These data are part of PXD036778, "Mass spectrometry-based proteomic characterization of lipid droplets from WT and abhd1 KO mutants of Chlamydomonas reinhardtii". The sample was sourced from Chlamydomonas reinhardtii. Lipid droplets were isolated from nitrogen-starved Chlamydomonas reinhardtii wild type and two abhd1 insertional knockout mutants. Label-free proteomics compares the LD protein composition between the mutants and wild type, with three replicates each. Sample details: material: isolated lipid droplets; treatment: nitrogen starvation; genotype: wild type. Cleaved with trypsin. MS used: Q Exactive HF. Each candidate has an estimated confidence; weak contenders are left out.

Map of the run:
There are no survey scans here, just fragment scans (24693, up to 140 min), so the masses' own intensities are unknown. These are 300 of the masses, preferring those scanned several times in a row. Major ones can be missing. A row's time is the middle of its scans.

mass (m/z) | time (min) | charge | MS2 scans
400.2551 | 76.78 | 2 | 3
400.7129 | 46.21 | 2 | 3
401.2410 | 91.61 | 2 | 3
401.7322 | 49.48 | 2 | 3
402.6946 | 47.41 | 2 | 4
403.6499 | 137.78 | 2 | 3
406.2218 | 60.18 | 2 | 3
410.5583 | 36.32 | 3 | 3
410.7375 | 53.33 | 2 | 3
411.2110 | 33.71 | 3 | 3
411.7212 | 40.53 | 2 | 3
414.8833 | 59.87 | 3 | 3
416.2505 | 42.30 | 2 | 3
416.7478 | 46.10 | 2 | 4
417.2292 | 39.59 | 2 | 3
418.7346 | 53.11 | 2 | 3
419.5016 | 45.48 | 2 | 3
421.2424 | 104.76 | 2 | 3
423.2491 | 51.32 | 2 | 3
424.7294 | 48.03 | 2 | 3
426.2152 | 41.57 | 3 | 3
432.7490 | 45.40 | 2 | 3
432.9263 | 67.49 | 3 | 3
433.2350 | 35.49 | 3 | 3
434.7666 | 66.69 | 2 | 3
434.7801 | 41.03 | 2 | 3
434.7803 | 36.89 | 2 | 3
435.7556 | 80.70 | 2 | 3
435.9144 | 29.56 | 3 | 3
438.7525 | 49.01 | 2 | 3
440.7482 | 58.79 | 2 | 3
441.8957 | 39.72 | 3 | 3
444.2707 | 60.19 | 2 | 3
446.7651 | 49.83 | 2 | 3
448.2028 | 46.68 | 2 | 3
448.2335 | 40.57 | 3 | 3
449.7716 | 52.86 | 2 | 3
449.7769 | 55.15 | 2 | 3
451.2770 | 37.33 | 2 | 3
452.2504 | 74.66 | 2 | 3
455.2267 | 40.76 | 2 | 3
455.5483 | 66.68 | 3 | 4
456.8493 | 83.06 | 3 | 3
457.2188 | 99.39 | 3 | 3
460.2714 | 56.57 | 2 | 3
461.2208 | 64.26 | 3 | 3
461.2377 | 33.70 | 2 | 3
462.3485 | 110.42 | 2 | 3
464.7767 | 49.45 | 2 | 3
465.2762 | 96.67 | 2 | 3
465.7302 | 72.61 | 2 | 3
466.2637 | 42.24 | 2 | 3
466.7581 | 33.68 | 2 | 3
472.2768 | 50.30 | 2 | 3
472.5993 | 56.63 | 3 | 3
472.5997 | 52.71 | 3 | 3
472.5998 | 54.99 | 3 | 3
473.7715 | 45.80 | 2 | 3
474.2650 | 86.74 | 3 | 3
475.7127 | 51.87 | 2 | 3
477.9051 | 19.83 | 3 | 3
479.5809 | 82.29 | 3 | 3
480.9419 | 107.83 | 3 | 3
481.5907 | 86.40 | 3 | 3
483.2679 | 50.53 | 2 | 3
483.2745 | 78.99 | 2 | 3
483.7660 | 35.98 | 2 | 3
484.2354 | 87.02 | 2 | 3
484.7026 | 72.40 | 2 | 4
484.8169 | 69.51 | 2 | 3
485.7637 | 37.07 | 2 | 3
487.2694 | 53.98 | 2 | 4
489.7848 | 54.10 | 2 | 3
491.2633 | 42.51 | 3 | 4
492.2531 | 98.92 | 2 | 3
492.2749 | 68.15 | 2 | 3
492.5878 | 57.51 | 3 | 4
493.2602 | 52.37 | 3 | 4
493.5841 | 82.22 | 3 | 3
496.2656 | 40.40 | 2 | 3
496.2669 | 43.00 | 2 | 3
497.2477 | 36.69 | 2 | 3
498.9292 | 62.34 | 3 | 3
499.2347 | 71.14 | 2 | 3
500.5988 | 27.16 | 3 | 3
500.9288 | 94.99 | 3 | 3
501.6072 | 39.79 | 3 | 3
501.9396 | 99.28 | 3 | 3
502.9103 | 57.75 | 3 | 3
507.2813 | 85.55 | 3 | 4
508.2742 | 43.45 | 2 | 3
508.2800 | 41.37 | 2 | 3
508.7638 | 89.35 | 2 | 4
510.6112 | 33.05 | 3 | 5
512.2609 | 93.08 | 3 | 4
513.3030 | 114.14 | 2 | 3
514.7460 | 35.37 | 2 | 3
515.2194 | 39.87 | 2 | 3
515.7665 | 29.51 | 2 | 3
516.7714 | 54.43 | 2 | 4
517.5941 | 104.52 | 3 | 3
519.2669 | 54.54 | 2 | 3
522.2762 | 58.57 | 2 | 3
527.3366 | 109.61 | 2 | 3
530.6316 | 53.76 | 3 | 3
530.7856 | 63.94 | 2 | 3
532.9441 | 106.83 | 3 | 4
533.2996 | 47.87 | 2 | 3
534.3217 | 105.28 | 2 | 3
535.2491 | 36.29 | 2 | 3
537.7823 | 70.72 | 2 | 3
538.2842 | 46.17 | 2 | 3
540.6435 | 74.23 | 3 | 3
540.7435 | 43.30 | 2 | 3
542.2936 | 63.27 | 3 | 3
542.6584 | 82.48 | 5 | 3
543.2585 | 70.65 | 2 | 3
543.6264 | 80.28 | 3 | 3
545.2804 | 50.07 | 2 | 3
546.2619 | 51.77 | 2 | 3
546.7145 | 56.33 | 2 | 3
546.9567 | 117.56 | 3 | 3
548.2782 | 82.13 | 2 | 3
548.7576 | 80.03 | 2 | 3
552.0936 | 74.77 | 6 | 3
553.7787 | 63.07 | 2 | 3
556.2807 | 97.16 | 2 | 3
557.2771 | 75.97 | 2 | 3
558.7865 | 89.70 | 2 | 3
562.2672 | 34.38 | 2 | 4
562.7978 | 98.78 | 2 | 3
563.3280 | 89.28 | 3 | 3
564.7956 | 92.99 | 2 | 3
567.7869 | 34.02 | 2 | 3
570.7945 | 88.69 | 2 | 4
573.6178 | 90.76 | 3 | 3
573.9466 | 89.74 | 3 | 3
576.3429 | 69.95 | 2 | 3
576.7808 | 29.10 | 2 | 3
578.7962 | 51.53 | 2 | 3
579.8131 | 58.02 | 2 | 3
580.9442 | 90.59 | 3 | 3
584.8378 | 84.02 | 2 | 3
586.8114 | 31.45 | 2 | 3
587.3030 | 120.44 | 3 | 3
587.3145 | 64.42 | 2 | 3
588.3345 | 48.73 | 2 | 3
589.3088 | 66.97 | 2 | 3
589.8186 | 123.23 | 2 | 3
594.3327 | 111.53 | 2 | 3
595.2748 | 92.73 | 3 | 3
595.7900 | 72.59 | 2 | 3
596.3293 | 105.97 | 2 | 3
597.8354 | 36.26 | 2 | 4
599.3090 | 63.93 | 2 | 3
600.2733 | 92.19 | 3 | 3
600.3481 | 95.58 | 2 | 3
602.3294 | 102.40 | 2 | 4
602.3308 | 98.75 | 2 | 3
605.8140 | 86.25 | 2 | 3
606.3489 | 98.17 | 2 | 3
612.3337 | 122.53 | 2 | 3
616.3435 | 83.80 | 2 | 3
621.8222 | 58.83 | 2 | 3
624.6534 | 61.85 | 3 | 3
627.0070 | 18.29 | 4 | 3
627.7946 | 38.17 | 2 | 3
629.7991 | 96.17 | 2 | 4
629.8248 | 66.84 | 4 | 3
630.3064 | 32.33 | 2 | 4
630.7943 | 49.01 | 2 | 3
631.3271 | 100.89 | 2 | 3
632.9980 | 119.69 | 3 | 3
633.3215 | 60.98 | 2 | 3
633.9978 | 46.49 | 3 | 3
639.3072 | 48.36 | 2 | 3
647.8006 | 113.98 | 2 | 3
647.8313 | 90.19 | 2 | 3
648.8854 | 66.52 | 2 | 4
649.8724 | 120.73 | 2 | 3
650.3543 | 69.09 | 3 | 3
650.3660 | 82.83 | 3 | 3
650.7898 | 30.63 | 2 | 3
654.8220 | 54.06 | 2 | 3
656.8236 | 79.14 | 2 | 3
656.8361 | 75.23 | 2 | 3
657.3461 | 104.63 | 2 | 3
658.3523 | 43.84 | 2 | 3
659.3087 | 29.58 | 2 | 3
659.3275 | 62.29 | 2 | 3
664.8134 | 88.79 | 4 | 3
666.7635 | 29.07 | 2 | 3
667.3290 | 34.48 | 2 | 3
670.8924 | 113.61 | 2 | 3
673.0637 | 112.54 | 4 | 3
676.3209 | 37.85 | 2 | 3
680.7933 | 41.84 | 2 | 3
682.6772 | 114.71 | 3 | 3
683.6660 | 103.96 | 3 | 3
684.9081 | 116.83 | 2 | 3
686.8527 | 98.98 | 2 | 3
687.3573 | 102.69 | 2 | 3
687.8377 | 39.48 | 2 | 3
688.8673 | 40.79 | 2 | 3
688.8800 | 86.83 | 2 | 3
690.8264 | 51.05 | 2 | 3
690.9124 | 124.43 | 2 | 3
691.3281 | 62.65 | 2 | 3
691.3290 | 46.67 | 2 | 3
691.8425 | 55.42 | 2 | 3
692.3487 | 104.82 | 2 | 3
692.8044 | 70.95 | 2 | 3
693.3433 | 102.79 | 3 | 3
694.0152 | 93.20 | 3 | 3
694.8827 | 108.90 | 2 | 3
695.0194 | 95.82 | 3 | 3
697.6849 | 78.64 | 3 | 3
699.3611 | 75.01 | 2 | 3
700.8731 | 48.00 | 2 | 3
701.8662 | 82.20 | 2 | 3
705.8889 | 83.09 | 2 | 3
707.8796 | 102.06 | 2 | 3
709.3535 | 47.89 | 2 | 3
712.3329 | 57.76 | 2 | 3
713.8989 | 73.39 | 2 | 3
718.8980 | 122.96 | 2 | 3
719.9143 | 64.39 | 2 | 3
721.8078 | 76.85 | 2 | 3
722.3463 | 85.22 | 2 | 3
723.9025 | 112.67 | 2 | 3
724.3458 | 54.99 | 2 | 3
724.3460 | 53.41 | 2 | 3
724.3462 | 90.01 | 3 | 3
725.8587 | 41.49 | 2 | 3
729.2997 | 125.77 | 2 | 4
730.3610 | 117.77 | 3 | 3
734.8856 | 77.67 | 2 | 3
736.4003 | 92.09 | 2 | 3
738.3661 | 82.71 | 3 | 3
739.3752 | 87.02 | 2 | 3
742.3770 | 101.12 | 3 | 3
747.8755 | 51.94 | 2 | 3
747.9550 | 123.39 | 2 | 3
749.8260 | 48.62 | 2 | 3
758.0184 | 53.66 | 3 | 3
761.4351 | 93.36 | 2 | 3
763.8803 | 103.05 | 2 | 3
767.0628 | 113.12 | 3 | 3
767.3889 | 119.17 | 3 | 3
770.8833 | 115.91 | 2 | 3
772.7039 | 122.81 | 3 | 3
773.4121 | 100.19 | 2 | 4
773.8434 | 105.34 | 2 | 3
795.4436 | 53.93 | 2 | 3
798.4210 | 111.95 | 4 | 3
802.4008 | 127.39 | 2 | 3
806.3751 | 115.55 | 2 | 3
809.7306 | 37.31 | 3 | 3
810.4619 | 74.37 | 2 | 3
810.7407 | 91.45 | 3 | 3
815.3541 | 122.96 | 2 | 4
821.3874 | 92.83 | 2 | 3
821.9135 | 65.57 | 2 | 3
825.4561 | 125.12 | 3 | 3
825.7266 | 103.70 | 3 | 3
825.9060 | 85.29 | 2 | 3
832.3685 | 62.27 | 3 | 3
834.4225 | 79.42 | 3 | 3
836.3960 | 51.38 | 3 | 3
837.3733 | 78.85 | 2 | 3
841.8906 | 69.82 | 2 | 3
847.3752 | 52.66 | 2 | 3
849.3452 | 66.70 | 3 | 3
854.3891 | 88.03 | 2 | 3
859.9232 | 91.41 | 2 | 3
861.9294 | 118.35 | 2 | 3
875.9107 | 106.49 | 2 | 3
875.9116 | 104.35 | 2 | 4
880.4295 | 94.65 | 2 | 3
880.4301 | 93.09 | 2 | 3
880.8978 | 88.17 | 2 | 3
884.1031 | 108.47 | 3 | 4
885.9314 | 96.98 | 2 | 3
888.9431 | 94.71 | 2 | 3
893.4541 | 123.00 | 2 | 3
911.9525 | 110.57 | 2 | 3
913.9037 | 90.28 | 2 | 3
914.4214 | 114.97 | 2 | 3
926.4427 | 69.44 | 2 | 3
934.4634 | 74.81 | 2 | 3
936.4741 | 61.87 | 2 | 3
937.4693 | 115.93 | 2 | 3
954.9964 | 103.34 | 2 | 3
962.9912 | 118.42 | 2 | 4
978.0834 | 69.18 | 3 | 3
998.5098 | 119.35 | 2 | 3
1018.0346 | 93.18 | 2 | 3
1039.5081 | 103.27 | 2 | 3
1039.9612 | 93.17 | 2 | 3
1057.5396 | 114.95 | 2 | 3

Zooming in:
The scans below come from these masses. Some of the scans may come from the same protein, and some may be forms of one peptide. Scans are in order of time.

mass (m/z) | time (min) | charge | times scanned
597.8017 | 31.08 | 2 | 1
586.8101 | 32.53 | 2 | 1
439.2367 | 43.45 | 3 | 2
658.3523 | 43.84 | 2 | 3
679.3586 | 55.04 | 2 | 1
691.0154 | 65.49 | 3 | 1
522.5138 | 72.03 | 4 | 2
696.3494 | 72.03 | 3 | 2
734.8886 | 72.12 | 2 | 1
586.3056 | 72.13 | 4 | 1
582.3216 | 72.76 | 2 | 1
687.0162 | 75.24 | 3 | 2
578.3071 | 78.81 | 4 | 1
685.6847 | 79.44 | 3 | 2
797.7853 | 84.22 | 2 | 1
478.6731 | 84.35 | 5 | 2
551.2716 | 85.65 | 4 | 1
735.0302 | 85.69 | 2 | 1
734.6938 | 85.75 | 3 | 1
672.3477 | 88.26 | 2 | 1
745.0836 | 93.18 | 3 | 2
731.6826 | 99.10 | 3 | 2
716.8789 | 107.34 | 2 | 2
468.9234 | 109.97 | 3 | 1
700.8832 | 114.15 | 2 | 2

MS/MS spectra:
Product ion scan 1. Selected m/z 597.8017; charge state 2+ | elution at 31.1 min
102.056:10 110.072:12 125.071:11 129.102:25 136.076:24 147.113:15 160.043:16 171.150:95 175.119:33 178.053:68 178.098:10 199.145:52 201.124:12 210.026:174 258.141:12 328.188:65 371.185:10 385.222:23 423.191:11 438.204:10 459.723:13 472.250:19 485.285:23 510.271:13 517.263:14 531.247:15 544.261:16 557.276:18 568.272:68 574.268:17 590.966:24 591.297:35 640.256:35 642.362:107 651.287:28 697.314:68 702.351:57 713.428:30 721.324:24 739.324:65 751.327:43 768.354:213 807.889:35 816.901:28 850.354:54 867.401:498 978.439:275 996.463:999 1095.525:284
What each peak is: 102.056 is E immonium | 129.102 is y1-H2O+ | 147.113 is y1+ | 171.150 is a2+ | 199.145 is b2+ | 328.188 is b3+ | 568.272 is y5+ | 697.314 is y6+ | 751.327 is y7-NH3+ | 768.354 is y7+ | 996.463 is y9+ | 1095.525 is y10+
Top candidate: VVEVAEAAQEK with a sodium ion in place of a proton (+21.982 Da) (unlocalised)
Estimated confidence: good

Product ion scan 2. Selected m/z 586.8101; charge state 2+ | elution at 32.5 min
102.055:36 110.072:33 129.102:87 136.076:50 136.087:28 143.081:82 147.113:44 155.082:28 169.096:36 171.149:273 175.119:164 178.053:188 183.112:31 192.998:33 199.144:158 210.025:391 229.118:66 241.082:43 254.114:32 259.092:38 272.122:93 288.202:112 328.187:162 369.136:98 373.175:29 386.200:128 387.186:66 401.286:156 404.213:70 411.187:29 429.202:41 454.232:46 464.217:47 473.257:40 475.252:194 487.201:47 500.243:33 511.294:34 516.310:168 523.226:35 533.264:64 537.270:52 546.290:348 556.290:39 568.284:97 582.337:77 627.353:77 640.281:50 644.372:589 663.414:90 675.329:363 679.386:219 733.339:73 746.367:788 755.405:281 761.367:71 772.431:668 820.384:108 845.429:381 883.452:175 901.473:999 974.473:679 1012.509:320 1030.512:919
Compared with scan 1, this peptide measures about 21.98 Da lighter. The peaks in common include that scan's b2+, b3+ and y1+. Moved by the same mass: scan 1's y5+ to 546.290, y6+ to 675.329, y7+ to 746.367, y9+ to 974.473.
What each peak is: 102.055 is E immonium | 129.102 is y1-H2O+ | 147.113 is y1+ | 171.149 is a2+ | 199.144 is b2+ | 254.114 is int AEA-H2O | 272.122 is int AEA | 328.187 is b3+ | 386.200 is y3-H2O+ | 387.186 is y3-NH3+ | 404.213 is y3+ | 475.252 is y4+ | 546.290 is y5+ | 675.329 is y6+ | 746.367 is y7+ | 845.429 is y8+ | 974.473 is y9+
Top candidate: VVEVAEAAQEK
Estimated confidence: firm

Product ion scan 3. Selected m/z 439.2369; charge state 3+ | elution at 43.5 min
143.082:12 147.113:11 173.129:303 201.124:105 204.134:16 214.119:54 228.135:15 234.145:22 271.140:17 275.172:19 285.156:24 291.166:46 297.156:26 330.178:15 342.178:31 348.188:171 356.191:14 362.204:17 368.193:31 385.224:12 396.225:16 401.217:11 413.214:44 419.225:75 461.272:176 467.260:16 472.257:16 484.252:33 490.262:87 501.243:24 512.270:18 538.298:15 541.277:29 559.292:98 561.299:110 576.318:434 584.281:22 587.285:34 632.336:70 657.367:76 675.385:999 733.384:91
What each peak is: 147.113 is y1+ | 204.134 is y2+ | 271.140 is b4+ | 275.172 is y3+ | 342.178 is b5+ | 362.204 is y4+ | 401.217 is y5-H2O+ | 413.214 is b6+ | 419.225 is y5+ | 472.257 is y6-H2O+ | 484.252 is b7+ | 490.262 is y6+ | 561.299 is y7+ | 632.336 is y8+ | 733.384 is y9+
Top candidate: GAAAAAAVTAAAGSAGK
Estimated confidence: firm

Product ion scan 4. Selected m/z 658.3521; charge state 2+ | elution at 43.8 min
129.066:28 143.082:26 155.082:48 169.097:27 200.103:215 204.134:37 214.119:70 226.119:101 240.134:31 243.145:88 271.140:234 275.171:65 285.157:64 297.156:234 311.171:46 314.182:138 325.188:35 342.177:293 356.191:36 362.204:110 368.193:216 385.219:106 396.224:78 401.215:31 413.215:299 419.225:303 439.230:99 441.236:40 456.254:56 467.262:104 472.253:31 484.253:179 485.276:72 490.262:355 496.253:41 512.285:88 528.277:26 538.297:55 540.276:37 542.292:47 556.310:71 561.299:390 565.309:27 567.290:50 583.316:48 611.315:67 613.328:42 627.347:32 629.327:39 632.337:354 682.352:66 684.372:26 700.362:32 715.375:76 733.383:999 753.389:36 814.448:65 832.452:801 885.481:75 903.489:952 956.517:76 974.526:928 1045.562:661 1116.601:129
Same neutral mass as scan 3, at another charge and at about the same time. The peaks in common include that scan's y2+, y3+, y4+, y5+, y6+, y7+, y8+ and y9+.
What each peak is: 129.066 is b2+ | 143.082 is int AA | 200.103 is b3+ | 204.134 is y2+ | 214.119 is int AAA | 243.145 is a4+ | 271.140 is b4+ | 275.171 is y3+ | 285.157 is int AAAA | 314.182 is a5+ | 342.177 is b5+ | 362.204 is y4+ | 385.219 is a6+ | 401.215 is y5-H2O+ | 413.215 is b6+ | 419.225 is y5+ | 456.254 is a7+ | 472.253 is y6-H2O+ | 484.253 is b7+ | 490.262 is y6+ | 561.299 is y7+ | 565.309 is b8-H2O+ | 583.316 is b8+ | 632.337 is y8+ | 684.372 is b9+ | 715.375 is y9-H2O+ | 733.383 is y9+ | 814.448 is y10-H2O+ | 832.452 is y10+ | 885.481 is y11-H2O+ | 903.489 is y11+ | 956.517 is y12-H2O+ | 974.526 is y12+ | 1045.562 is y13+ | 1116.601 is y14+
Top candidate: GAAAAAAVTAAAGSAGK
Estimated confidence: firm

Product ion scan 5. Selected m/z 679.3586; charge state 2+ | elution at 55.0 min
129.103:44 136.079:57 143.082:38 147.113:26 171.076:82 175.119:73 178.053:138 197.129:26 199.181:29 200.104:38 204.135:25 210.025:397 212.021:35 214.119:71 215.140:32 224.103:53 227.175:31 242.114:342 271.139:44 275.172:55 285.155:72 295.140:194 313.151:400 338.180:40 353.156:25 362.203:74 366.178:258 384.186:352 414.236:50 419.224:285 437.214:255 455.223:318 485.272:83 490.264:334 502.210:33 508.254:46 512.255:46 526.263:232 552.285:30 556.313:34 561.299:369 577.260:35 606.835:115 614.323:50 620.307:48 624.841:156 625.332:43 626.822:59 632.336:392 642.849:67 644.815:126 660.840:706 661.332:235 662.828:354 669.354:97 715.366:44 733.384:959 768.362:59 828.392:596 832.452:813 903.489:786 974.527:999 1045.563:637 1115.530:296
What each peak is: 129.103 is y1-H2O+ | 143.082 is a2+ | 147.113 is y1+ | 171.076 is b2+ | 200.104 is int AAG | 204.135 is y2+ | 214.119 is a3+ | 224.103 is b3-H2O+ | 242.114 is b3+ | 271.139 is int AAAG | 275.172 is y3+ | 285.155 is a4+ | 295.140 is b4-H2O+ | 313.151 is b4+ | 362.203 is y4+ | 366.178 is b5-H2O+ | 384.186 is b5+ | 419.224 is y5+ | 437.214 is b6-H2O+ | 455.223 is b6+ | 490.264 is y6+ | 508.254 is b7-H2O+ | 526.263 is b7+ | 561.299 is y7+ | 614.323 is y8-H2O+ | 625.332 is b8+ | 632.336 is y8+ | 715.366 is y9-H2O+ | 733.384 is y9+ | 832.452 is y10+ | 903.489 is y11+ | 974.527 is y12+ | 1045.563 is y13+
Top candidate: (+42.01)-GAAAAAAVTAAAGSAGK
Estimated confidence: speculative

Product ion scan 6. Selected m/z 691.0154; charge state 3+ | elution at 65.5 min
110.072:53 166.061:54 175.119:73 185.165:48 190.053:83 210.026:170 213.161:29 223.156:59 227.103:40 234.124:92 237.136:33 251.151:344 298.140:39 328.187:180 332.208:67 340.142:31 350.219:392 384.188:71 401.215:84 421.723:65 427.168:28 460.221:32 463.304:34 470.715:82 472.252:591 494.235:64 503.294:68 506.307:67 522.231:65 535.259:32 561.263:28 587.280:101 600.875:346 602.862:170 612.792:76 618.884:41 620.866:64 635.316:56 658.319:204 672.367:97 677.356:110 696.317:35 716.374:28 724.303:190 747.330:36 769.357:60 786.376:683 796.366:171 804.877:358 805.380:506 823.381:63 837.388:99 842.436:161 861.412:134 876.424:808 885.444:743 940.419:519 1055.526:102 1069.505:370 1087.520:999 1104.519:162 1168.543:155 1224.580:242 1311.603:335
What each peak is: 110.072 is H immonium | 175.119 is y1+ | 185.165 is int VL-CO | 213.161 is int VL | 223.156 is a2+ | 227.103 is int PE | 237.136 is int HV | 251.151 is b2+ | 298.140 is int PEA | 332.208 is b3-H2O+ | 340.142 is int HW(+15.99) | 350.219 is b3+ | 384.188 is y3-NH3+ | 401.215 is y3+ | 463.304 is b4+ | 472.252 is y4+ | 522.231 is int PEASH | 535.259 is y9-H2O++ | 587.280 is y5+ | 612.792 is y10++ | 658.319 is y6+ | 724.303 is int PEASHW(+15.99) | 769.357 is y7-NH3+ | 786.376 is y7+ | 796.366 is y14-NH3++ | 804.877 is y14++ | 805.380 is y14++ isotope | 861.412 is y15++ | 885.444 is y8+ | 1069.505 is y9-H2O+ | 1087.520 is y9+ | 1224.580 is y10+ | 1311.603 is y11+
Top candidate: LHVLPEASHW(+15.99)VQADAPER
Estimated confidence: good

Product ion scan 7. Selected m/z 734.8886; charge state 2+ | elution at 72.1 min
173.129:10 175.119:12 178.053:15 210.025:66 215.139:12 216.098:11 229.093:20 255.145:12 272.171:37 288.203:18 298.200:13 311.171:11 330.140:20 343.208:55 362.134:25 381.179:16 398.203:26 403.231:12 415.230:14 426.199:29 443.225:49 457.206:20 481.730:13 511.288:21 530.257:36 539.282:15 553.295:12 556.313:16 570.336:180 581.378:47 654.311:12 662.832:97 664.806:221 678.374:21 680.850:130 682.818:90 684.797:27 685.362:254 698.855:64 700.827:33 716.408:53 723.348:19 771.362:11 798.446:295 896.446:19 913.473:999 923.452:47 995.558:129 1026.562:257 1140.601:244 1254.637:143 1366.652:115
What each peak is: 175.119 is y1+ | 215.139 is b2+ | 216.098 is int TN | 229.093 is int NN | 255.145 is y2-NH3+ | 272.171 is y2+ | 311.171 is b3-H2O+ | 330.140 is int TNN | 343.208 is y3+ | 415.230 is a4+ | 426.199 is b4-NH3+ | 443.225 is b4+ | 457.206 is int NNID | 539.282 is b5-NH3+ | 556.313 is b5+ | 570.336 is y5+ | 654.311 is b6-NH3+ | 685.362 is y6+ | 798.446 is y7+ | 896.446 is y8-NH3+ | 913.473 is y8+ | 1026.562 is y9+ | 1140.601 is y10+ | 1254.637 is y11+
Top candidate: LTNNIDIDQVAPR
Estimated confidence: firm

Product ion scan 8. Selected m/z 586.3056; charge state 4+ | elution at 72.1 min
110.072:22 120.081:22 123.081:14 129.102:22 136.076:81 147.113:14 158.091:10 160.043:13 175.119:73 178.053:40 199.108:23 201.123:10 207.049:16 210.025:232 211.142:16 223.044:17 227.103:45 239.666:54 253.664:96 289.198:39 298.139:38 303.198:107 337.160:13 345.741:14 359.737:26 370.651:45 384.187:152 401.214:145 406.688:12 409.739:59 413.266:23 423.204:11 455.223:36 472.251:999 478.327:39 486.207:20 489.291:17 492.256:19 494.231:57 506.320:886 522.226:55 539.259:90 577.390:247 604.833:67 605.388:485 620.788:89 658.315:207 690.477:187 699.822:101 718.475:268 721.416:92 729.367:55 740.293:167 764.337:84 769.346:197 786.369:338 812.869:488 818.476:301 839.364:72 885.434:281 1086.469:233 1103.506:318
Compared with scan 6, this peptide measures about 271.17 Da heavier. The peaks in common include scan 6's y1+, y3+, y4+, y6+, y7+ and y8+.
What each peak is: 110.072 is H immonium | 120.081 is b2-NH3++ | 158.091 is y1-NH3+ | 175.119 is y1+ | 199.108 is int PE-CO | 211.142 is int LP | 227.103 is int PE | 253.664 is b4++ | 298.139 is int PEA | 303.198 is b5++ | 359.737 is b6++ | 384.187 is y3-NH3+ | 401.214 is y3+ | 455.223 is y4-NH3+ | 472.251 is y4+ | 478.327 is a4+ | 489.291 is b4-NH3+ | 506.320 is b4+ | 577.390 is a5+ | 605.388 is b5+ | 620.788 is y10++ | 658.315 is y6+ | 690.477 is a6+ | 699.822 is y12++ | 718.475 is b6+ | 764.337 is y13++ | 769.346 is y7-NH3+ | 786.369 is y7+ | 812.869 is y14++ | 885.434 is y8+ | 1103.506 is y9+
Top candidate: VRLHVLPEASHW(+31.99)VQADAPER
Estimated confidence: good

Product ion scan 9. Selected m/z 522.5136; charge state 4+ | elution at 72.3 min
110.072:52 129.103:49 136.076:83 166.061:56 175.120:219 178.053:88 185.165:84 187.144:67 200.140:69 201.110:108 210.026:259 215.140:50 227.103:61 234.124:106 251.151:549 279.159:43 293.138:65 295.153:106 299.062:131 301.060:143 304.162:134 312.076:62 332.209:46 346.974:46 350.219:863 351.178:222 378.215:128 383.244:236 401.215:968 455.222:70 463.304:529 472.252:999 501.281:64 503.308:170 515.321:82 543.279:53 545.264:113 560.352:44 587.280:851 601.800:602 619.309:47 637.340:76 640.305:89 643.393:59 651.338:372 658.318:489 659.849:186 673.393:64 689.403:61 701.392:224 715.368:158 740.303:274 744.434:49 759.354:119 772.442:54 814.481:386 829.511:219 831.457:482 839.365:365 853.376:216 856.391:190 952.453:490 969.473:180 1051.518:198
Relative to scan 8, this peptide measures about 255.17 Da lighter. Shared peaks include scan 8's y1+, y3+, y4+ and y6+. Moved by the same mass: that scan's b4+ to 251.151 (b2+ here), b5+ to 350.219 (b3+ here), b6+ to 463.304 (b4+ here).
What each peak is: 110.072 is H immonium | 175.120 is y1+ | 201.110 is y3++ | 227.103 is int PE | 251.151 is b2+ | 304.162 is y2+ | 332.209 is b3-H2O+ | 350.219 is b3+ | 401.215 is y3+ | 455.222 is y4-NH3+ | 463.304 is b4+ | 472.252 is y4+ | 560.352 is b5+ | 587.280 is y5+ | 601.800 is b10++ | 640.305 is y6-H2O+ | 651.338 is b11++ | 658.318 is y6+ | 689.403 is b6+ | 715.368 is b12++ | 740.303 is int PEASHW(+31.99)
Top candidate: LHVLPEASHW(+31.99)VQADAPER
Estimated confidence: good

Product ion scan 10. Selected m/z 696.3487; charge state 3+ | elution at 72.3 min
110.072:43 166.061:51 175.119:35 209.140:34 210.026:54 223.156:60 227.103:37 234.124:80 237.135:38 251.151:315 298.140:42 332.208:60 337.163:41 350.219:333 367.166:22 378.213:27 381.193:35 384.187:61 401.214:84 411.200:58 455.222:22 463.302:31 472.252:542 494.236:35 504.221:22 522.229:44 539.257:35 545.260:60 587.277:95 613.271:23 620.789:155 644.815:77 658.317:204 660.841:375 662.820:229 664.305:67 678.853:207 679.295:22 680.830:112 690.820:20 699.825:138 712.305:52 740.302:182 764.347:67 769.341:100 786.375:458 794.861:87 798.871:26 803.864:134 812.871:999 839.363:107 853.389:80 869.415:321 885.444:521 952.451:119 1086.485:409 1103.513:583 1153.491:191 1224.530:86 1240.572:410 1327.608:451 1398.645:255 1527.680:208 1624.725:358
Same neutral mass as scan 9, in a different charge state and at about the same time. Shared peaks include scan 9's b2+, b3+, b4+, y1+, y3+, y4+, y5+ and y6+.
What each peak is: 110.072 is H immonium | 175.119 is y1+ | 209.140 is int HV-CO | 223.156 is a2+ | 227.103 is int PE | 237.135 is int HV | 251.151 is b2+ | 298.140 is int PEA | 332.208 is b3-H2O+ | 350.219 is b3+ | 384.187 is y3-NH3+ | 401.214 is y3+ | 455.222 is y4-NH3+ | 463.302 is b4+ | 472.252 is y4+ | 522.229 is int PEASH | 587.277 is y5+ | 620.789 is y10++ | 658.317 is y6+ | 664.305 is y11++ | 690.820 is y12-H2O++ | 699.825 is y12++ | 740.302 is int PEASHW(+31.99) | 764.347 is y13++ | 769.341 is y7-NH3+ | 786.375 is y7+ | 803.864 is y14-H2O++ | 812.871 is y14++ | 869.415 is y15++ | 885.444 is y8+ | 1086.485 is y9-NH3+ | 1103.513 is y9+ | 1240.572 is y10+ | 1327.608 is y11+ | 1398.645 is y12+ | 1527.680 is y13+ | 1624.725 is y14+
Top candidate: LHVLPEASHW(+31.99)VQADAPER
Estimated confidence: good

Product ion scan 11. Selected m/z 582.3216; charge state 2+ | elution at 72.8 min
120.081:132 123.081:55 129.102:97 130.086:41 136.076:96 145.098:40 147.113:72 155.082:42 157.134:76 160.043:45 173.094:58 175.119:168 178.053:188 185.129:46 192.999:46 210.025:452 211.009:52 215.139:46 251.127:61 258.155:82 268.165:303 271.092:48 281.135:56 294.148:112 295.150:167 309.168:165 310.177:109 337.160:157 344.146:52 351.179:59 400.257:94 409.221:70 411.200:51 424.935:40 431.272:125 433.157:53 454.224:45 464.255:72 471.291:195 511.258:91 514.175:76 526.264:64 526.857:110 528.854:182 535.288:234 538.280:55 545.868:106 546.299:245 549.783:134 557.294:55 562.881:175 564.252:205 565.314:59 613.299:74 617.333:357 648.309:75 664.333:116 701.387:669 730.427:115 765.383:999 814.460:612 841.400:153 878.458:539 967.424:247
What each peak is: 129.102 is y1-H2O+ | 130.086 is y1-NH3+ | 145.098 is a2+ | 147.113 is y1+ | 155.082 is b2-H2O+ | 173.094 is b2+ | 268.165 is b3-H2O+ | 294.148 is y2+ | 400.257 is y4-CH4SO+ | 464.255 is y4+ | 471.291 is y5-CH4SO+ | 535.288 is y5+ | 538.280 is y10-NH3++ | 664.333 is y6+ | 701.387 is y7-CH4SO+ | 765.383 is y7+ | 878.458 is y8+
Top candidate: ATLLTEAGLM(+15.99)K
Estimated confidence: firm

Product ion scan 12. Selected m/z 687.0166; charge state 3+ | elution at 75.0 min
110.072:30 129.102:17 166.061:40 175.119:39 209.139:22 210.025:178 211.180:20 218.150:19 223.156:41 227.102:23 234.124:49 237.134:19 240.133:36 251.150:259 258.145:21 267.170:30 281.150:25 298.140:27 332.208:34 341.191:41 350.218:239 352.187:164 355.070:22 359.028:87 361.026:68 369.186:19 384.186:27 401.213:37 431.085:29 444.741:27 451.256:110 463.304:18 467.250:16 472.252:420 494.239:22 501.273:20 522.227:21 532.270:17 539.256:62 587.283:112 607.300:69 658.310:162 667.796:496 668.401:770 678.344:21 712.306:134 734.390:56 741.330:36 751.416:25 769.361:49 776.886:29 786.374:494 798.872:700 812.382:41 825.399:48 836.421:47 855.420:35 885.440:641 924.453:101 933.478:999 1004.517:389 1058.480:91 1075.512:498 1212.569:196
Against scan 6, the neutral mass is about 12.00 Da lighter. The peaks in common include that scan's b4+, y1+, y3+, y4+, y5+, y6+, y7+ and y8+. Shifted by that mass, divided by the ion's charge: scan 6's y9+ to 1075.512, y10+ to 1212.569, y14++ to 798.872, y15++ to 855.420.
What each peak is: 110.072 is H immonium | 175.119 is y1+ | 209.139 is int HV-CO | 223.156 is a2+ | 227.102 is int PE | 237.134 is int HV | 251.150 is b2+ | 298.140 is int PEA | 332.208 is b3-H2O+ | 350.218 is b3+ | 384.186 is y3-NH3+ | 401.213 is y3+ | 463.304 is b4+ | 472.252 is y4+ | 522.227 is int PEASH | 587.283 is y5+ | 658.310 is y6+ | 712.306 is int PEASHW(+3.99) | 741.330 is y13-H2O++ | 769.361 is y7-NH3+ | 786.374 is y7+ | 798.872 is y14++ | 855.420 is y15++ | 885.440 is y8+ | 1058.480 is y9-NH3+ | 1075.512 is y9+ | 1212.569 is y10+
Top candidate: LHVLPEASHW(+3.99)VQADAPER
Estimated confidence: good

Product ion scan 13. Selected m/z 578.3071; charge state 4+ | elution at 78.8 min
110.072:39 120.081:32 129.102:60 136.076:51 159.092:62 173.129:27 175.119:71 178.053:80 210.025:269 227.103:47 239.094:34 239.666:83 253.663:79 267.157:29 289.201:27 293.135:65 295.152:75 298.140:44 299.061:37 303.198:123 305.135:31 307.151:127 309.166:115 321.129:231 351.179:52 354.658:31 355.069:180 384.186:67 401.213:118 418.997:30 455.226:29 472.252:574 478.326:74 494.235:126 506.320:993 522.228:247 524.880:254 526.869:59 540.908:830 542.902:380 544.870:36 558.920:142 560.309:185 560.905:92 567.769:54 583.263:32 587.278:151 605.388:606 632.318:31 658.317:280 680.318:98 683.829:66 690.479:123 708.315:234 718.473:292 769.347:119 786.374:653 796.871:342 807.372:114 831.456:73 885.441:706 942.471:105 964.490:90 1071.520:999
Against scan 8, the neutral mass is about 31.99 Da lighter. Recurring here: scan 8's b5++, b6+, y1+, y3+, y4+, y6+, y7+ and y8+. Moved by the same mass, divided by the ion's charge: that scan's y9+ to 1071.520, y12++ to 683.829, y14++ to 796.871.
What each peak is: 110.072 is H immonium | 120.081 is b2-NH3++ | 159.092 is W immonium | 175.119 is y1+ | 227.103 is int PE | 253.663 is b4++ | 298.140 is int PEA | 303.198 is b5++ | 384.186 is y3-NH3+ | 401.213 is y3+ | 455.226 is y4-NH3+ | 472.252 is y4+ | 478.326 is a4+ | 506.320 is b4+ | 522.228 is int PEASH | 587.278 is y5+ | 605.388 is b5+ | 658.317 is y6+ | 683.829 is y12++ | 690.479 is a6+ | 708.315 is int PEASHW | 718.473 is b6+ | 769.347 is y7-NH3+ | 786.374 is y7+ | 796.871 is y14++ | 885.441 is y8+ | 1071.520 is y9+
Top candidate: VRLHVLPEASHWVQADAPER
Estimated confidence: firm

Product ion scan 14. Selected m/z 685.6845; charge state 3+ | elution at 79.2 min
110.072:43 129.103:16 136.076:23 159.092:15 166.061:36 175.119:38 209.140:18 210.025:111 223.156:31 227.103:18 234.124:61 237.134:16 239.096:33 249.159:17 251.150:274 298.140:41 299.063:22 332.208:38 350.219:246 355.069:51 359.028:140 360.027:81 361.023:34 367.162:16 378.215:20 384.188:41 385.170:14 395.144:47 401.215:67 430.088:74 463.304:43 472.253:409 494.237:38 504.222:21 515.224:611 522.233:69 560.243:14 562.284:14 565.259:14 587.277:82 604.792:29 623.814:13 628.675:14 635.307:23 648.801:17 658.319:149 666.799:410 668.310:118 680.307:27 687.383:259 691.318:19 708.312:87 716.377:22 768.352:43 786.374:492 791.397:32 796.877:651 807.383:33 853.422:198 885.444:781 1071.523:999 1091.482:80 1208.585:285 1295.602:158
Relative to scan 12, the neutral mass is about 4.00 Da lighter. Shared peaks include that scan's b4+, y1+, y3+, y4+, y5+, y6+, y7+ and y8+. Shifted by that mass, divided by the ion's charge: scan 12's y9+ to 1071.523, y10+ to 1208.585, y14++ to 796.877, y15++ to 853.422.
What each peak is: 110.072 is H immonium | 159.092 is W immonium | 175.119 is y1+ | 209.140 is int HV-CO | 223.156 is a2+ | 227.103 is int PE | 237.134 is int HV | 251.150 is b2+ | 298.140 is int PEA | 332.208 is b3-H2O+ | 350.219 is b3+ | 384.188 is y3-NH3+ | 385.170 is int PEAS | 401.215 is y3+ | 463.304 is b4+ | 472.253 is y4+ | 522.233 is int PEASH | 587.277 is y5+ | 604.792 is y10++ | 658.319 is y6+ | 708.312 is int PEASHW | 786.374 is y7+ | 796.877 is y14++ | 853.422 is y15++ | 885.444 is y8+ | 1071.523 is y9+ | 1208.585 is y10+
Top candidate: LHVLPEASHWVQADAPER
Estimated confidence: firm

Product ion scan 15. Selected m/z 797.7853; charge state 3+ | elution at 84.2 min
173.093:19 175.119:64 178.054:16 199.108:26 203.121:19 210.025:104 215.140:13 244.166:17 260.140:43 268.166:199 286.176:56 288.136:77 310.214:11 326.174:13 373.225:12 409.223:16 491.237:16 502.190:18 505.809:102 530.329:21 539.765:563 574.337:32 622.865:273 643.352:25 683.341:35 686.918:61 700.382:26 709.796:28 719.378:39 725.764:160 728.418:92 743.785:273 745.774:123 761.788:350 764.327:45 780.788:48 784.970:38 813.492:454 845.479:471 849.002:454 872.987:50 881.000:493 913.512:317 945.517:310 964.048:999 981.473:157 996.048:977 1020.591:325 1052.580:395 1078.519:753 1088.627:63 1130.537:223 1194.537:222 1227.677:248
What each peak is: 173.093 is b2+ | 175.119 is y1+ | 268.166 is b3-H2O+ | 286.176 is b3+ | 326.174 is int PEV | 505.809 is y9++ | 574.337 is y10++ | 622.865 is y11++ | 686.918 is y12++ | 700.382 is b7+ | 845.479 is y15++ | 849.002 is y16-CH4SO++ | 881.000 is y16++ | 945.517 is y17++ | 964.048 is y18-CH4SO++ | 996.048 is y18++ | 1020.591 is y19-CH4SO++ | 1052.580 is y19++ | 1227.677 is y11-NH3+
Top candidate: ATLLTEAGLM(+15.99)KPHPEVVAALRR with an M+2 precursor
Estimated confidence: firm

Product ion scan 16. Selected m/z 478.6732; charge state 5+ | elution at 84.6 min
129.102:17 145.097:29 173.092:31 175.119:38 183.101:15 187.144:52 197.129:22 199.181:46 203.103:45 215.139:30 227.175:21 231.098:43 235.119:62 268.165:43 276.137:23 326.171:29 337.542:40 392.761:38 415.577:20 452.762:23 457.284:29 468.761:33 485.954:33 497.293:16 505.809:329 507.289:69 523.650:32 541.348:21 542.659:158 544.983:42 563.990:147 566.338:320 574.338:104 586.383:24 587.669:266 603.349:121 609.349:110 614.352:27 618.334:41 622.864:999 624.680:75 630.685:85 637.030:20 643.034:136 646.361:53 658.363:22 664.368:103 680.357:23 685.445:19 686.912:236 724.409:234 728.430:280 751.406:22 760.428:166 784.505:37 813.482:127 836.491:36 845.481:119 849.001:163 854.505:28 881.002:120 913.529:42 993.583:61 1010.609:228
What each peak is: 145.097 is a2+ | 173.092 is b2+ | 175.119 is y1+ | 187.144 is int TL-CO | 197.129 is int TL-H2O | 199.181 is int LL-CO | 203.103 is int TE-CO | 215.139 is int TL | 227.175 is int LL | 231.098 is int TE | 235.119 is int PH | 268.165 is b3-H2O+ | 276.137 is int M(+15.99)K | 326.171 is int PEV | 337.542 is y9+++ | 392.761 is y7++ | 415.577 is y11+++ | 457.284 is y8++ | 497.293 is y9-NH3++ | 505.809 is y9++ | 507.289 is y13+++ | 544.983 is y14+++ | 563.990 is y15+++ | 574.338 is y10++ | 586.383 is y5+ | 587.669 is y16+++ | 614.352 is y11-NH3++ | 622.864 is y11++ | 630.685 is y17+++ | 664.368 is y18+++ | 685.445 is y6+ | 686.912 is y12++ | 728.430 is y13-CH4SO++ | 760.428 is y13++ | 813.482 is y15-CH4SO++ | 845.481 is y15++ | 849.001 is y16-CH4SO++ | 881.002 is y16++ | 993.583 is y9-NH3+ | 1010.609 is y9+
Top candidate: ATLLTEAGLM(+15.99)KPHPEVVAALRR
Estimated confidence: firm

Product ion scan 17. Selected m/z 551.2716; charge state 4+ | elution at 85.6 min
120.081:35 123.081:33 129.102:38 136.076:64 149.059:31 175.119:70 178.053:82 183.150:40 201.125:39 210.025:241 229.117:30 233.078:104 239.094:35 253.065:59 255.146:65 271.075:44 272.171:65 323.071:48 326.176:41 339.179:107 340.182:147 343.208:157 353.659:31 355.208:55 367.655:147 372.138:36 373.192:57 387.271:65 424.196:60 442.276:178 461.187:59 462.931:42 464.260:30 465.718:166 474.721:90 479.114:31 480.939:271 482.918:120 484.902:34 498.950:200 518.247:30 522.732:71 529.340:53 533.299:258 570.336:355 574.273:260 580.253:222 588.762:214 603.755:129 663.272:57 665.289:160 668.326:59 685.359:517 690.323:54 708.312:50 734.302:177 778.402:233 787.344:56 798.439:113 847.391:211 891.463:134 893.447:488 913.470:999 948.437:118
Against scan 7, the neutral mass is about 733.29 Da heavier. Recurring here: that scan's y1+, y2+, y3+, y5+, y6+, y7+ and y8+. Moved by the same mass: that scan's b2+ to 948.437 (b8+ here).
What each peak is: 175.119 is y1+ | 201.125 is int ID-CO | 229.117 is int ID | 255.146 is y2-NH3+ | 272.171 is y2+ | 326.176 is y3-NH3+ | 343.208 is y3+ | 367.655 is b6++ | 372.138 is b3-H2O+ | 424.196 is b7++ | 442.276 is y4+ | 461.187 is b4+ | 465.718 is b8-H2O++ | 474.721 is b8++ | 522.732 is b9-H2O++ | 570.336 is y5+ | 574.273 is b5+ | 580.253 is b10-NH3++ | 588.762 is b10++ | 668.326 is y6-NH3+ | 685.359 is y6+ | 734.302 is b6+ | 798.439 is y7+ | 847.391 is b7+ | 913.470 is y8+ | 948.437 is b8+
Top candidate: HDHALC(+57.02)LTNNIDIDQVAPR
Estimated confidence: firm

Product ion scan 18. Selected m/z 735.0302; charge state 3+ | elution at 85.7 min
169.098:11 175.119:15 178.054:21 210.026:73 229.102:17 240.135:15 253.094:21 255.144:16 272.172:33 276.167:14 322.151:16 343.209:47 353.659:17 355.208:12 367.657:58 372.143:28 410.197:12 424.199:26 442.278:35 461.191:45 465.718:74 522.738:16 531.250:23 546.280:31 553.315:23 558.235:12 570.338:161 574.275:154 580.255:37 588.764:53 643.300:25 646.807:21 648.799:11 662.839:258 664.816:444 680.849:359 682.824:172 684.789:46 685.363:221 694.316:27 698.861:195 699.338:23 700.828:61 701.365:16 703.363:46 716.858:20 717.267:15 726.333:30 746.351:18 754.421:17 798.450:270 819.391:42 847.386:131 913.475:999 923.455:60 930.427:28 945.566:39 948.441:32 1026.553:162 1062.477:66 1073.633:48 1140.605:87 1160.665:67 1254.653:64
What each peak is: 169.098 is int AP | 175.119 is y1+ | 253.094 is b2+ | 255.144 is y2-NH3+ | 272.172 is y2+ | 343.209 is y3+ | 367.657 is b6++ | 372.143 is b3-H2O+ | 424.199 is b7++ | 442.278 is y4+ | 461.191 is b4+ | 465.718 is b8-H2O++ | 522.738 is b9-H2O++ | 546.280 is a5+ | 553.315 is y5-NH3+ | 570.338 is y5+ | 574.275 is b5+ | 580.255 is b10-NH3++ | 588.764 is b10++ | 685.363 is y6+ | 694.316 is b12-NH3++ | 798.450 is y7+ | 819.391 is a7+ | 847.386 is b7+ | 913.475 is y8+ | 948.441 is b8+ | 1026.553 is y9+ | 1062.477 is b9+ | 1140.605 is y10+ | 1254.653 is y11+
Top candidate: HDHALC(+57.02)LTNNIDIDQVAPR with an M+1 precursor
Estimated confidence: firm

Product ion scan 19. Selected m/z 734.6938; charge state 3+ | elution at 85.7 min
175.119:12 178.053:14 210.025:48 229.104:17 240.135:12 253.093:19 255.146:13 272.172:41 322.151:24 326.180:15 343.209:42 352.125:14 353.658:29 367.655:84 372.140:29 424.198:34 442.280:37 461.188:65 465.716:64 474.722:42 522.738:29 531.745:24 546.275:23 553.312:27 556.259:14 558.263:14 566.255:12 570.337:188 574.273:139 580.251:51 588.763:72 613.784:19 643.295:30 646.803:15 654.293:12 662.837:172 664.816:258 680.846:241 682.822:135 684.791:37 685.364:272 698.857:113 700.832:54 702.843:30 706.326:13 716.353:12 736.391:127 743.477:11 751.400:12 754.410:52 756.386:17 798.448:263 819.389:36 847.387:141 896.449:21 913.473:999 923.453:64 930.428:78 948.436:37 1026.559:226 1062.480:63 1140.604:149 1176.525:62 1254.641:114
The same neutral mass as scan 17, at another charge and at about the same time. Recurring here: scan 17's y1+, y2+, y3+, y4+, y5+, y6+, y7+ and y8+.
What each peak is: 175.119 is y1+ | 253.093 is b2+ | 255.146 is y2-NH3+ | 272.172 is y2+ | 326.180 is y3-NH3+ | 343.209 is y3+ | 367.655 is b6++ | 372.140 is b3-H2O+ | 424.198 is b7++ | 442.280 is y4+ | 461.188 is b4+ | 465.716 is b8-H2O++ | 474.722 is b8++ | 522.738 is b9-H2O++ | 531.745 is b9++ | 546.275 is a5+ | 553.312 is y5-NH3+ | 556.259 is b5-H2O+ | 570.337 is y5+ | 574.273 is b5+ | 580.251 is b10-NH3++ | 588.763 is b10++ | 685.364 is y6+ | 798.448 is y7+ | 819.389 is a7+ | 847.387 is b7+ | 896.449 is y8-NH3+ | 913.473 is y8+ | 948.436 is b8+ | 1026.559 is y9+ | 1062.480 is b9+ | 1140.604 is y10+ | 1176.525 is b10+ | 1254.641 is y11+
Top candidate: HDHALC(+57.02)LTNNIDIDQVAPR
Estimated confidence: firm

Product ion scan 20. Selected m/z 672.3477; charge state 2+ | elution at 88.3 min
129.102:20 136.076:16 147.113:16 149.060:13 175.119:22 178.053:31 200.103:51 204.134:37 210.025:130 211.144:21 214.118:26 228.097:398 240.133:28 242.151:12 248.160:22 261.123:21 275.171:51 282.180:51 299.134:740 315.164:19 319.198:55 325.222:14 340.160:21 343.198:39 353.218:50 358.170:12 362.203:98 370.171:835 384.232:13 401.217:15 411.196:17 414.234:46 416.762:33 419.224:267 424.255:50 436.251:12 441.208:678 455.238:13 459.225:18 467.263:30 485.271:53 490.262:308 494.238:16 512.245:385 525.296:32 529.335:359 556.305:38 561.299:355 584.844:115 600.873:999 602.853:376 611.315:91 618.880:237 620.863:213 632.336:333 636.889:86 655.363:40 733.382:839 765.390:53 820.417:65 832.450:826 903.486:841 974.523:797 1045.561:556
Compared with scan 4, the neutral mass is about 27.99 Da heavier. The peaks in common include that scan's y6+, y7+, y8+, y9+, y10+, y11+, y12+ and y13+. Moved by the same mass: that scan's b3+ to 228.097, b4+ to 299.134, b5+ to 370.171, b6+ to 441.208, b7+ to 512.245.
What each peak is: 129.102 is y1-H2O+ | 147.113 is y1+ | 200.103 is a3+ | 204.134 is y2+ | 214.118 is int AAA | 228.097 is b3+ | 242.151 is int AAV | 275.171 is y3+ | 299.134 is b4+ | 315.164 is int TAAA | 343.198 is int AAVT | 362.203 is y4+ | 370.171 is b5+ | 401.217 is y5-H2O+ | 419.224 is y5+ | 441.208 is b6+ | 490.262 is y6+ | 494.238 is b7-H2O+ | 512.245 is b7+ | 561.299 is y7+ | 611.315 is b8+ | 632.336 is y8+ | 733.382 is y9+ | 765.390 is b10-H2O+ | 832.450 is y10+ | 903.486 is y11+ | 974.523 is y12+ | 1045.561 is y13+
Top candidate: (+27.99)-GAAAAAAVTAAAGSAGK
Estimated confidence: good

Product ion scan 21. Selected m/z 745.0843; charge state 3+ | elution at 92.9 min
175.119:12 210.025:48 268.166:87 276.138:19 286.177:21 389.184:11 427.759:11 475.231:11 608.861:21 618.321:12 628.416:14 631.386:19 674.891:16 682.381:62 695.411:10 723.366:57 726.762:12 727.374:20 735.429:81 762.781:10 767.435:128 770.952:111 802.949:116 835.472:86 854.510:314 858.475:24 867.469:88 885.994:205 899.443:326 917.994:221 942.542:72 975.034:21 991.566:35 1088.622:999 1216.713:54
Relative to scan 16, the neutral mass is about 156.10 Da lighter. Shared peaks include that scan's y1+. Moved by the same mass, divided by the ion's charge: that scan's y9+ to 854.510 (y8+ here), y9++ to 427.759 (y8++ here), y12++ to 608.861 (y11++ here), y13++ to 682.381 (y12++ here), y15++ to 767.435 (y14++ here).
What each peak is: 175.119 is y1+ | 268.166 is b3-H2O+ | 276.138 is int M(+15.99)K | 286.177 is b3+ | 389.184 is int AGLM(+15.99) | 427.759 is y8++ | 608.861 is y11++ | 628.416 is y6+ | 682.381 is y12++ | 735.429 is y14-CH4SO++ | 767.435 is y14++ | 770.952 is y15-CH4SO++ | 802.949 is y15++ | 835.472 is y16-CH4SO++ | 854.510 is y8+ | 858.475 is y16-H2O++ | 867.469 is y16++ | 885.994 is y17-CH4SO++ | 917.994 is y17++ | 991.566 is y9+ | 1088.622 is y10+ | 1216.713 is y11+
Top candidate: ATLLTEAGLM(+15.99)KPHPEVVAALR
Estimated confidence: firm

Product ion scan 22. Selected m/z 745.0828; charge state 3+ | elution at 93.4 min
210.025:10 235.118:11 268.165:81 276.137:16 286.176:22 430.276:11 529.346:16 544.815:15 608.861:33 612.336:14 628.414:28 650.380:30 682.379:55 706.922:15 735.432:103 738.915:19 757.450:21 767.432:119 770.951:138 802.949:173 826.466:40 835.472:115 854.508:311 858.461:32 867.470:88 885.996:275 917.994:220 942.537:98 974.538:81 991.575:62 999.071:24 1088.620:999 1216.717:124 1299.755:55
The same precursor as scan 21. The peaks in common include scan 21's y10+, y11+, y11++, y12++, y14++, y15++, y16++ and y17++.
What each peak is: 235.118 is int PH | 268.165 is b3-H2O+ | 276.137 is int M(+15.99)K | 286.176 is b3+ | 430.276 is y4+ | 529.346 is y5+ | 544.815 is y10++ | 608.861 is y11++ | 628.414 is y6+ | 650.380 is y12-CH4SO++ | 682.379 is y12++ | 706.922 is y13-CH4SO++ | 735.432 is y14-CH4SO++ | 738.915 is y13++ | 757.450 is y7+ | 767.432 is y14++ | 770.951 is y15-CH4SO++ | 802.949 is y15++ | 835.472 is y16-CH4SO++ | 854.508 is y8+ | 858.461 is y16-H2O++ | 867.470 is y16++ | 885.996 is y17-CH4SO++ | 917.994 is y17++ | 942.537 is y18-CH4SO++ | 974.538 is y18++ | 991.575 is y9+ | 1088.620 is y10+ | 1216.717 is y11+ | 1299.755 is y12-CH4SO+
Top candidate: ATLLTEAGLM(+15.99)KPHPEVVAALR
Estimated confidence: firm

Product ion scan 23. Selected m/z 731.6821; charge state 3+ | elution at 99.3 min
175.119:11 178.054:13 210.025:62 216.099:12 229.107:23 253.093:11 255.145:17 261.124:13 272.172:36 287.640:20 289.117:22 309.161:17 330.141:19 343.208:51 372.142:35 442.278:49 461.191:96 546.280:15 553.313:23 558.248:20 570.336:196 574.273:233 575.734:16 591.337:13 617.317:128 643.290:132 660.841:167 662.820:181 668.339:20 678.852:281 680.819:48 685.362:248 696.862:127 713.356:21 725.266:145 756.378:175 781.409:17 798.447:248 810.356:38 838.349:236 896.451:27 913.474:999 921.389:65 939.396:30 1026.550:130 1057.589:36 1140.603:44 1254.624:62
Against scan 17, the neutral mass is about 9.03 Da lighter. Shared peaks include that scan's y1+, y2+, y3+, y4+, y5+, y6+, y7+ and y8+. Shifted by that mass: that scan's b6+ to 725.266, b7+ to 838.349, b8+ to 939.396.
What each peak is: 175.119 is y1+ | 216.099 is int TN | 253.093 is b2+ | 255.145 is y2-NH3+ | 272.172 is y2+ | 287.640 is b5++ | 330.141 is int TNN | 343.208 is y3+ | 372.142 is b3-H2O+ | 442.278 is y4+ | 461.191 is b4+ | 546.280 is a5+ | 553.313 is y5-NH3+ | 570.336 is y5+ | 574.273 is b5+ | 575.734 is b10-NH3++ | 668.339 is y6-NH3+ | 685.362 is y6+ | 725.266 is b6+ | 798.447 is y7+ | 810.356 is a7+ | 838.349 is b7+ | 896.451 is y8-NH3+ | 913.474 is y8+ | 921.389 is b8-H2O+ | 939.396 is b8+ | 1026.550 is y9+ | 1140.603 is y10+
Top candidate: HDHALC(+47.98)LTNNIDIDQVAPR
Estimated confidence: good

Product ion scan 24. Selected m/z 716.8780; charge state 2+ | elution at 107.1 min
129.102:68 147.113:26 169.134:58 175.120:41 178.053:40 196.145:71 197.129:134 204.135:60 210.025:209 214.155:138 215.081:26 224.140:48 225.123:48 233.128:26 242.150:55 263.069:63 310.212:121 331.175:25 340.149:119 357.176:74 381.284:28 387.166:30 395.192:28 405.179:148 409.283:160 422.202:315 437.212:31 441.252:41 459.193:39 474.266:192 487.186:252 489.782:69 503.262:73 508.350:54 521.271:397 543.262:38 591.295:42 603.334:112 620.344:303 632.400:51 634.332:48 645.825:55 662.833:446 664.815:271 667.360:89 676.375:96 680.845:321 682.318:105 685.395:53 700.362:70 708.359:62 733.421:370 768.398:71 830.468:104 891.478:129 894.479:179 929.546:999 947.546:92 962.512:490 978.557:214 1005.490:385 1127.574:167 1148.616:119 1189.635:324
What each peak is: 129.102 is y1-H2O+ | 147.113 is y1+ | 169.134 is int PV-CO | 197.129 is int PV | 204.135 is y2+ | 214.155 is a2+ | 224.140 is b2-H2O+ | 225.123 is b2-NH3+ | 242.150 is b2+ | 263.069 is int DM(+15.99) | 310.212 is int PVL | 340.149 is b3-NH3+ | 357.176 is b3+ | 405.179 is y3-NH3+ | 409.283 is int PVLV | 422.202 is y3+ | 459.193 is int DM(+15.99)PV | 487.186 is b4-NH3+ | 503.262 is y4-H2O+ | 508.350 is int PVLVV | 521.271 is y4+ | 620.344 is y5+ | 682.318 is b6-H2O+ | 708.359 is precursor-NH3++ | 733.421 is y6+ | 894.479 is b8-H2O+ | 929.546 is y8+
Top candidate: QLDM(+15.99)PVLVVW(+31.99)GK
Estimated confidence: good

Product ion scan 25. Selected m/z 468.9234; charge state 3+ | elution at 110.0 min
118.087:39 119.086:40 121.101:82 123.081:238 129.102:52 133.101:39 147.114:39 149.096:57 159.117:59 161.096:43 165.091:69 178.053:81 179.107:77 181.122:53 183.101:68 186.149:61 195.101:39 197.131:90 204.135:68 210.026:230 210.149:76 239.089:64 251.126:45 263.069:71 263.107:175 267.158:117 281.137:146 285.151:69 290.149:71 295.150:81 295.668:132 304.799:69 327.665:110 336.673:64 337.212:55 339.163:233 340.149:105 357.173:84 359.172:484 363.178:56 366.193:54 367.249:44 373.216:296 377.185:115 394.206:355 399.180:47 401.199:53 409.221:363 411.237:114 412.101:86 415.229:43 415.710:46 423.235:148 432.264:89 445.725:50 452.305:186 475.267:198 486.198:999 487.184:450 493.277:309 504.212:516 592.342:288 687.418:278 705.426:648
Compared with scan 24, this peptide measures about 27.99 Da lighter. The peaks in common include that scan's b3+, y1+ and y2+. Shifted by that mass: scan 24's y3+ to 394.206, y4+ to 493.277, y5+ to 592.342, y6+ to 705.426.
What each peak is: 129.102 is y1-H2O+ | 147.114 is y1+ | 204.135 is y2+ | 263.069 is int DM(+15.99) | 290.149 is int VW(+3.99) | 339.163 is b3-H2O+ | 340.149 is b3-NH3+ | 357.173 is b3+ | 377.185 is y3-NH3+ | 394.206 is y3+ | 475.267 is y4-H2O+ | 486.198 is b4-H2O+ | 487.184 is b4-NH3+ | 493.277 is y4+ | 504.212 is b4+ | 592.342 is y5+ | 705.426 is y6+
Top candidate: QLDM(+15.99)PVLVVW(+3.99)GK
Estimated confidence: good

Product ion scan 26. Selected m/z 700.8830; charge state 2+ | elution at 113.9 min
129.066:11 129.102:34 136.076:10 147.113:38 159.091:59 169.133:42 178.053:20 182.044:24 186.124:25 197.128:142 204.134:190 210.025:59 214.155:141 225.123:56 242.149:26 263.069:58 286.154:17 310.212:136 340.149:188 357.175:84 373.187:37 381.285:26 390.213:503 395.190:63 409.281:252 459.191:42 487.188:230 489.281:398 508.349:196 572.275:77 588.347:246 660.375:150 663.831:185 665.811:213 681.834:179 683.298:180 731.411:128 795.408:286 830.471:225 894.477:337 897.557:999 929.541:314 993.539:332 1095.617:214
Against scan 25, this peptide measures about 4.00 Da lighter. Recurring here: that scan's b3+, y1+ and y2+. Shifted by that mass: scan 25's y3+ to 390.213, y4+ to 489.281, y5+ to 588.347.
What each peak is: 129.102 is y1-H2O+ | 147.113 is y1+ | 159.091 is W immonium | 169.133 is int PV-CO | 186.124 is y2-H2O+ | 197.128 is int PV | 204.134 is y2+ | 214.155 is a2+ | 225.123 is b2-NH3+ | 242.149 is b2+ | 263.069 is int DM(+15.99) | 286.154 is int VW | 310.212 is int PVL | 340.149 is b3-NH3+ | 357.175 is b3+ | 373.187 is y3-NH3+ | 390.213 is y3+ | 409.281 is int PVLV | 459.191 is int DM(+15.99)PV | 487.188 is b4-NH3+ | 489.281 is y4+ | 508.349 is int PVLVV | 588.347 is y5+ | 795.408 is b7-H2O+ | 894.477 is b8-H2O+ | 897.557 is y8+ | 993.539 is b9-H2O+ | 1095.617 is y10-CH4SO+
Top candidate: QLDM(+15.99)PVLVVWGK
Estimated confidence: firm

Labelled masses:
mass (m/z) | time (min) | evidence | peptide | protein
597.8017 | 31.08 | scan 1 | VVEVAEAAQEK + a sodium ion in place of a proton (+21.982 Da) (site open) | AB hydrolase-1 domain-containing protein (A0A2K3D6X9)
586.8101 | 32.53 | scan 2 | VVEVAEAAQEK | AB hydrolase-1 domain-containing protein (A0A2K3D6X9)
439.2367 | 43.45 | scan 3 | GAAAAAAVTAAAGSAGK | AB hydrolase-1 domain-containing protein (A0A2K3D6X9)
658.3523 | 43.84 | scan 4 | GAAAAAAVTAAAGSAGK | AB hydrolase-1 domain-containing protein (A0A2K3D6X9)
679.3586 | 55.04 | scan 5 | (+42.01)-GAAAAAAVTAAAGSAGK (only a guess) | AB hydrolase-1 domain-containing protein (A0A2K3D6X9), if the peptide is right
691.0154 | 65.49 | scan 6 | LHVLPEASHW(+15.99)VQADAPER | AB hydrolase-1 domain-containing protein (A0A2K3D6X9)
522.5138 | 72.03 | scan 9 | LHVLPEASHW(+31.99)VQADAPER | AB hydrolase-1 domain-containing protein (A0A2K3D6X9)
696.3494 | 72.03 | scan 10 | LHVLPEASHW(+31.99)VQADAPER | AB hydrolase-1 domain-containing protein (A0A2K3D6X9)
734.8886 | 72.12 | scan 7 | LTNNIDIDQVAPR | AB hydrolase-1 domain-containing protein (A0A2K3D6X9)
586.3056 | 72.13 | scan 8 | VRLHVLPEASHW(+31.99)VQADAPER | AB hydrolase-1 domain-containing protein (A0A2K3D6X9)
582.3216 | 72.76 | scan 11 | ATLLTEAGLM(+15.99)K | AB hydrolase-1 domain-containing protein (A0A2K3D6X9)
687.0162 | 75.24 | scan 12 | LHVLPEASHW(+3.99)VQADAPER | AB hydrolase-1 domain-containing protein (A0A2K3D6X9)
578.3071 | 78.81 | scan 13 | VRLHVLPEASHWVQADAPER | AB hydrolase-1 domain-containing protein (A0A2K3D6X9)
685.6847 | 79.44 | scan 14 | LHVLPEASHWVQADAPER | AB hydrolase-1 domain-containing protein (A0A2K3D6X9)
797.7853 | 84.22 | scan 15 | ATLLTEAGLM(+15.99)KPHPEVVAALRR with an M+2 precursor | AB hydrolase-1 domain-containing protein (A0A2K3D6X9)
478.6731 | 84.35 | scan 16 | ATLLTEAGLM(+15.99)KPHPEVVAALRR | AB hydrolase-1 domain-containing protein (A0A2K3D6X9)
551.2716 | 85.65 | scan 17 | HDHALC(+57.02)LTNNIDIDQVAPR | AB hydrolase-1 domain-containing protein (A0A2K3D6X9)
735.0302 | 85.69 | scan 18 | HDHALC(+57.02)LTNNIDIDQVAPR with an M+1 precursor | AB hydrolase-1 domain-containing protein (A0A2K3D6X9)
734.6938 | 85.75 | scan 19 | HDHALC(+57.02)LTNNIDIDQVAPR | AB hydrolase-1 domain-containing protein (A0A2K3D6X9)
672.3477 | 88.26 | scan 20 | (+27.99)-GAAAAAAVTAAAGSAGK | AB hydrolase-1 domain-containing protein (A0A2K3D6X9)
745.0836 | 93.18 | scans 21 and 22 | ATLLTEAGLM(+15.99)KPHPEVVAALR | AB hydrolase-1 domain-containing protein (A0A2K3D6X9)
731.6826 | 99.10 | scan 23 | HDHALC(+47.98)LTNNIDIDQVAPR | AB hydrolase-1 domain-containing protein (A0A2K3D6X9)
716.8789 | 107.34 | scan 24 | QLDM(+15.99)PVLVVW(+31.99)GK | AB hydrolase-1 domain-containing protein (A0A2K3D6X9)
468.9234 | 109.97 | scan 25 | QLDM(+15.99)PVLVVW(+3.99)GK | AB hydrolase-1 domain-containing protein (A0A2K3D6X9)
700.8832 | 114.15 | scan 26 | QLDM(+15.99)PVLVVWGK | AB hydrolase-1 domain-containing protein (A0A2K3D6X9)

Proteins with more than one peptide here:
- Scans 1, 2, 3, 4, 6, 7, 8, 9, 10, 11, 12, 13, 14, 15, 16, 17, 18, 19, 20, 21, 22, 23, 24, 25 and 26: 10 peptides of AB hydrolase-1 domain-containing protein (CHLRE_12g540550v5, A0A2K3D6X9). These scans cover residues 293-365, 406-422 and 446-456 of its 490 residues. Scan 5 may belong here too.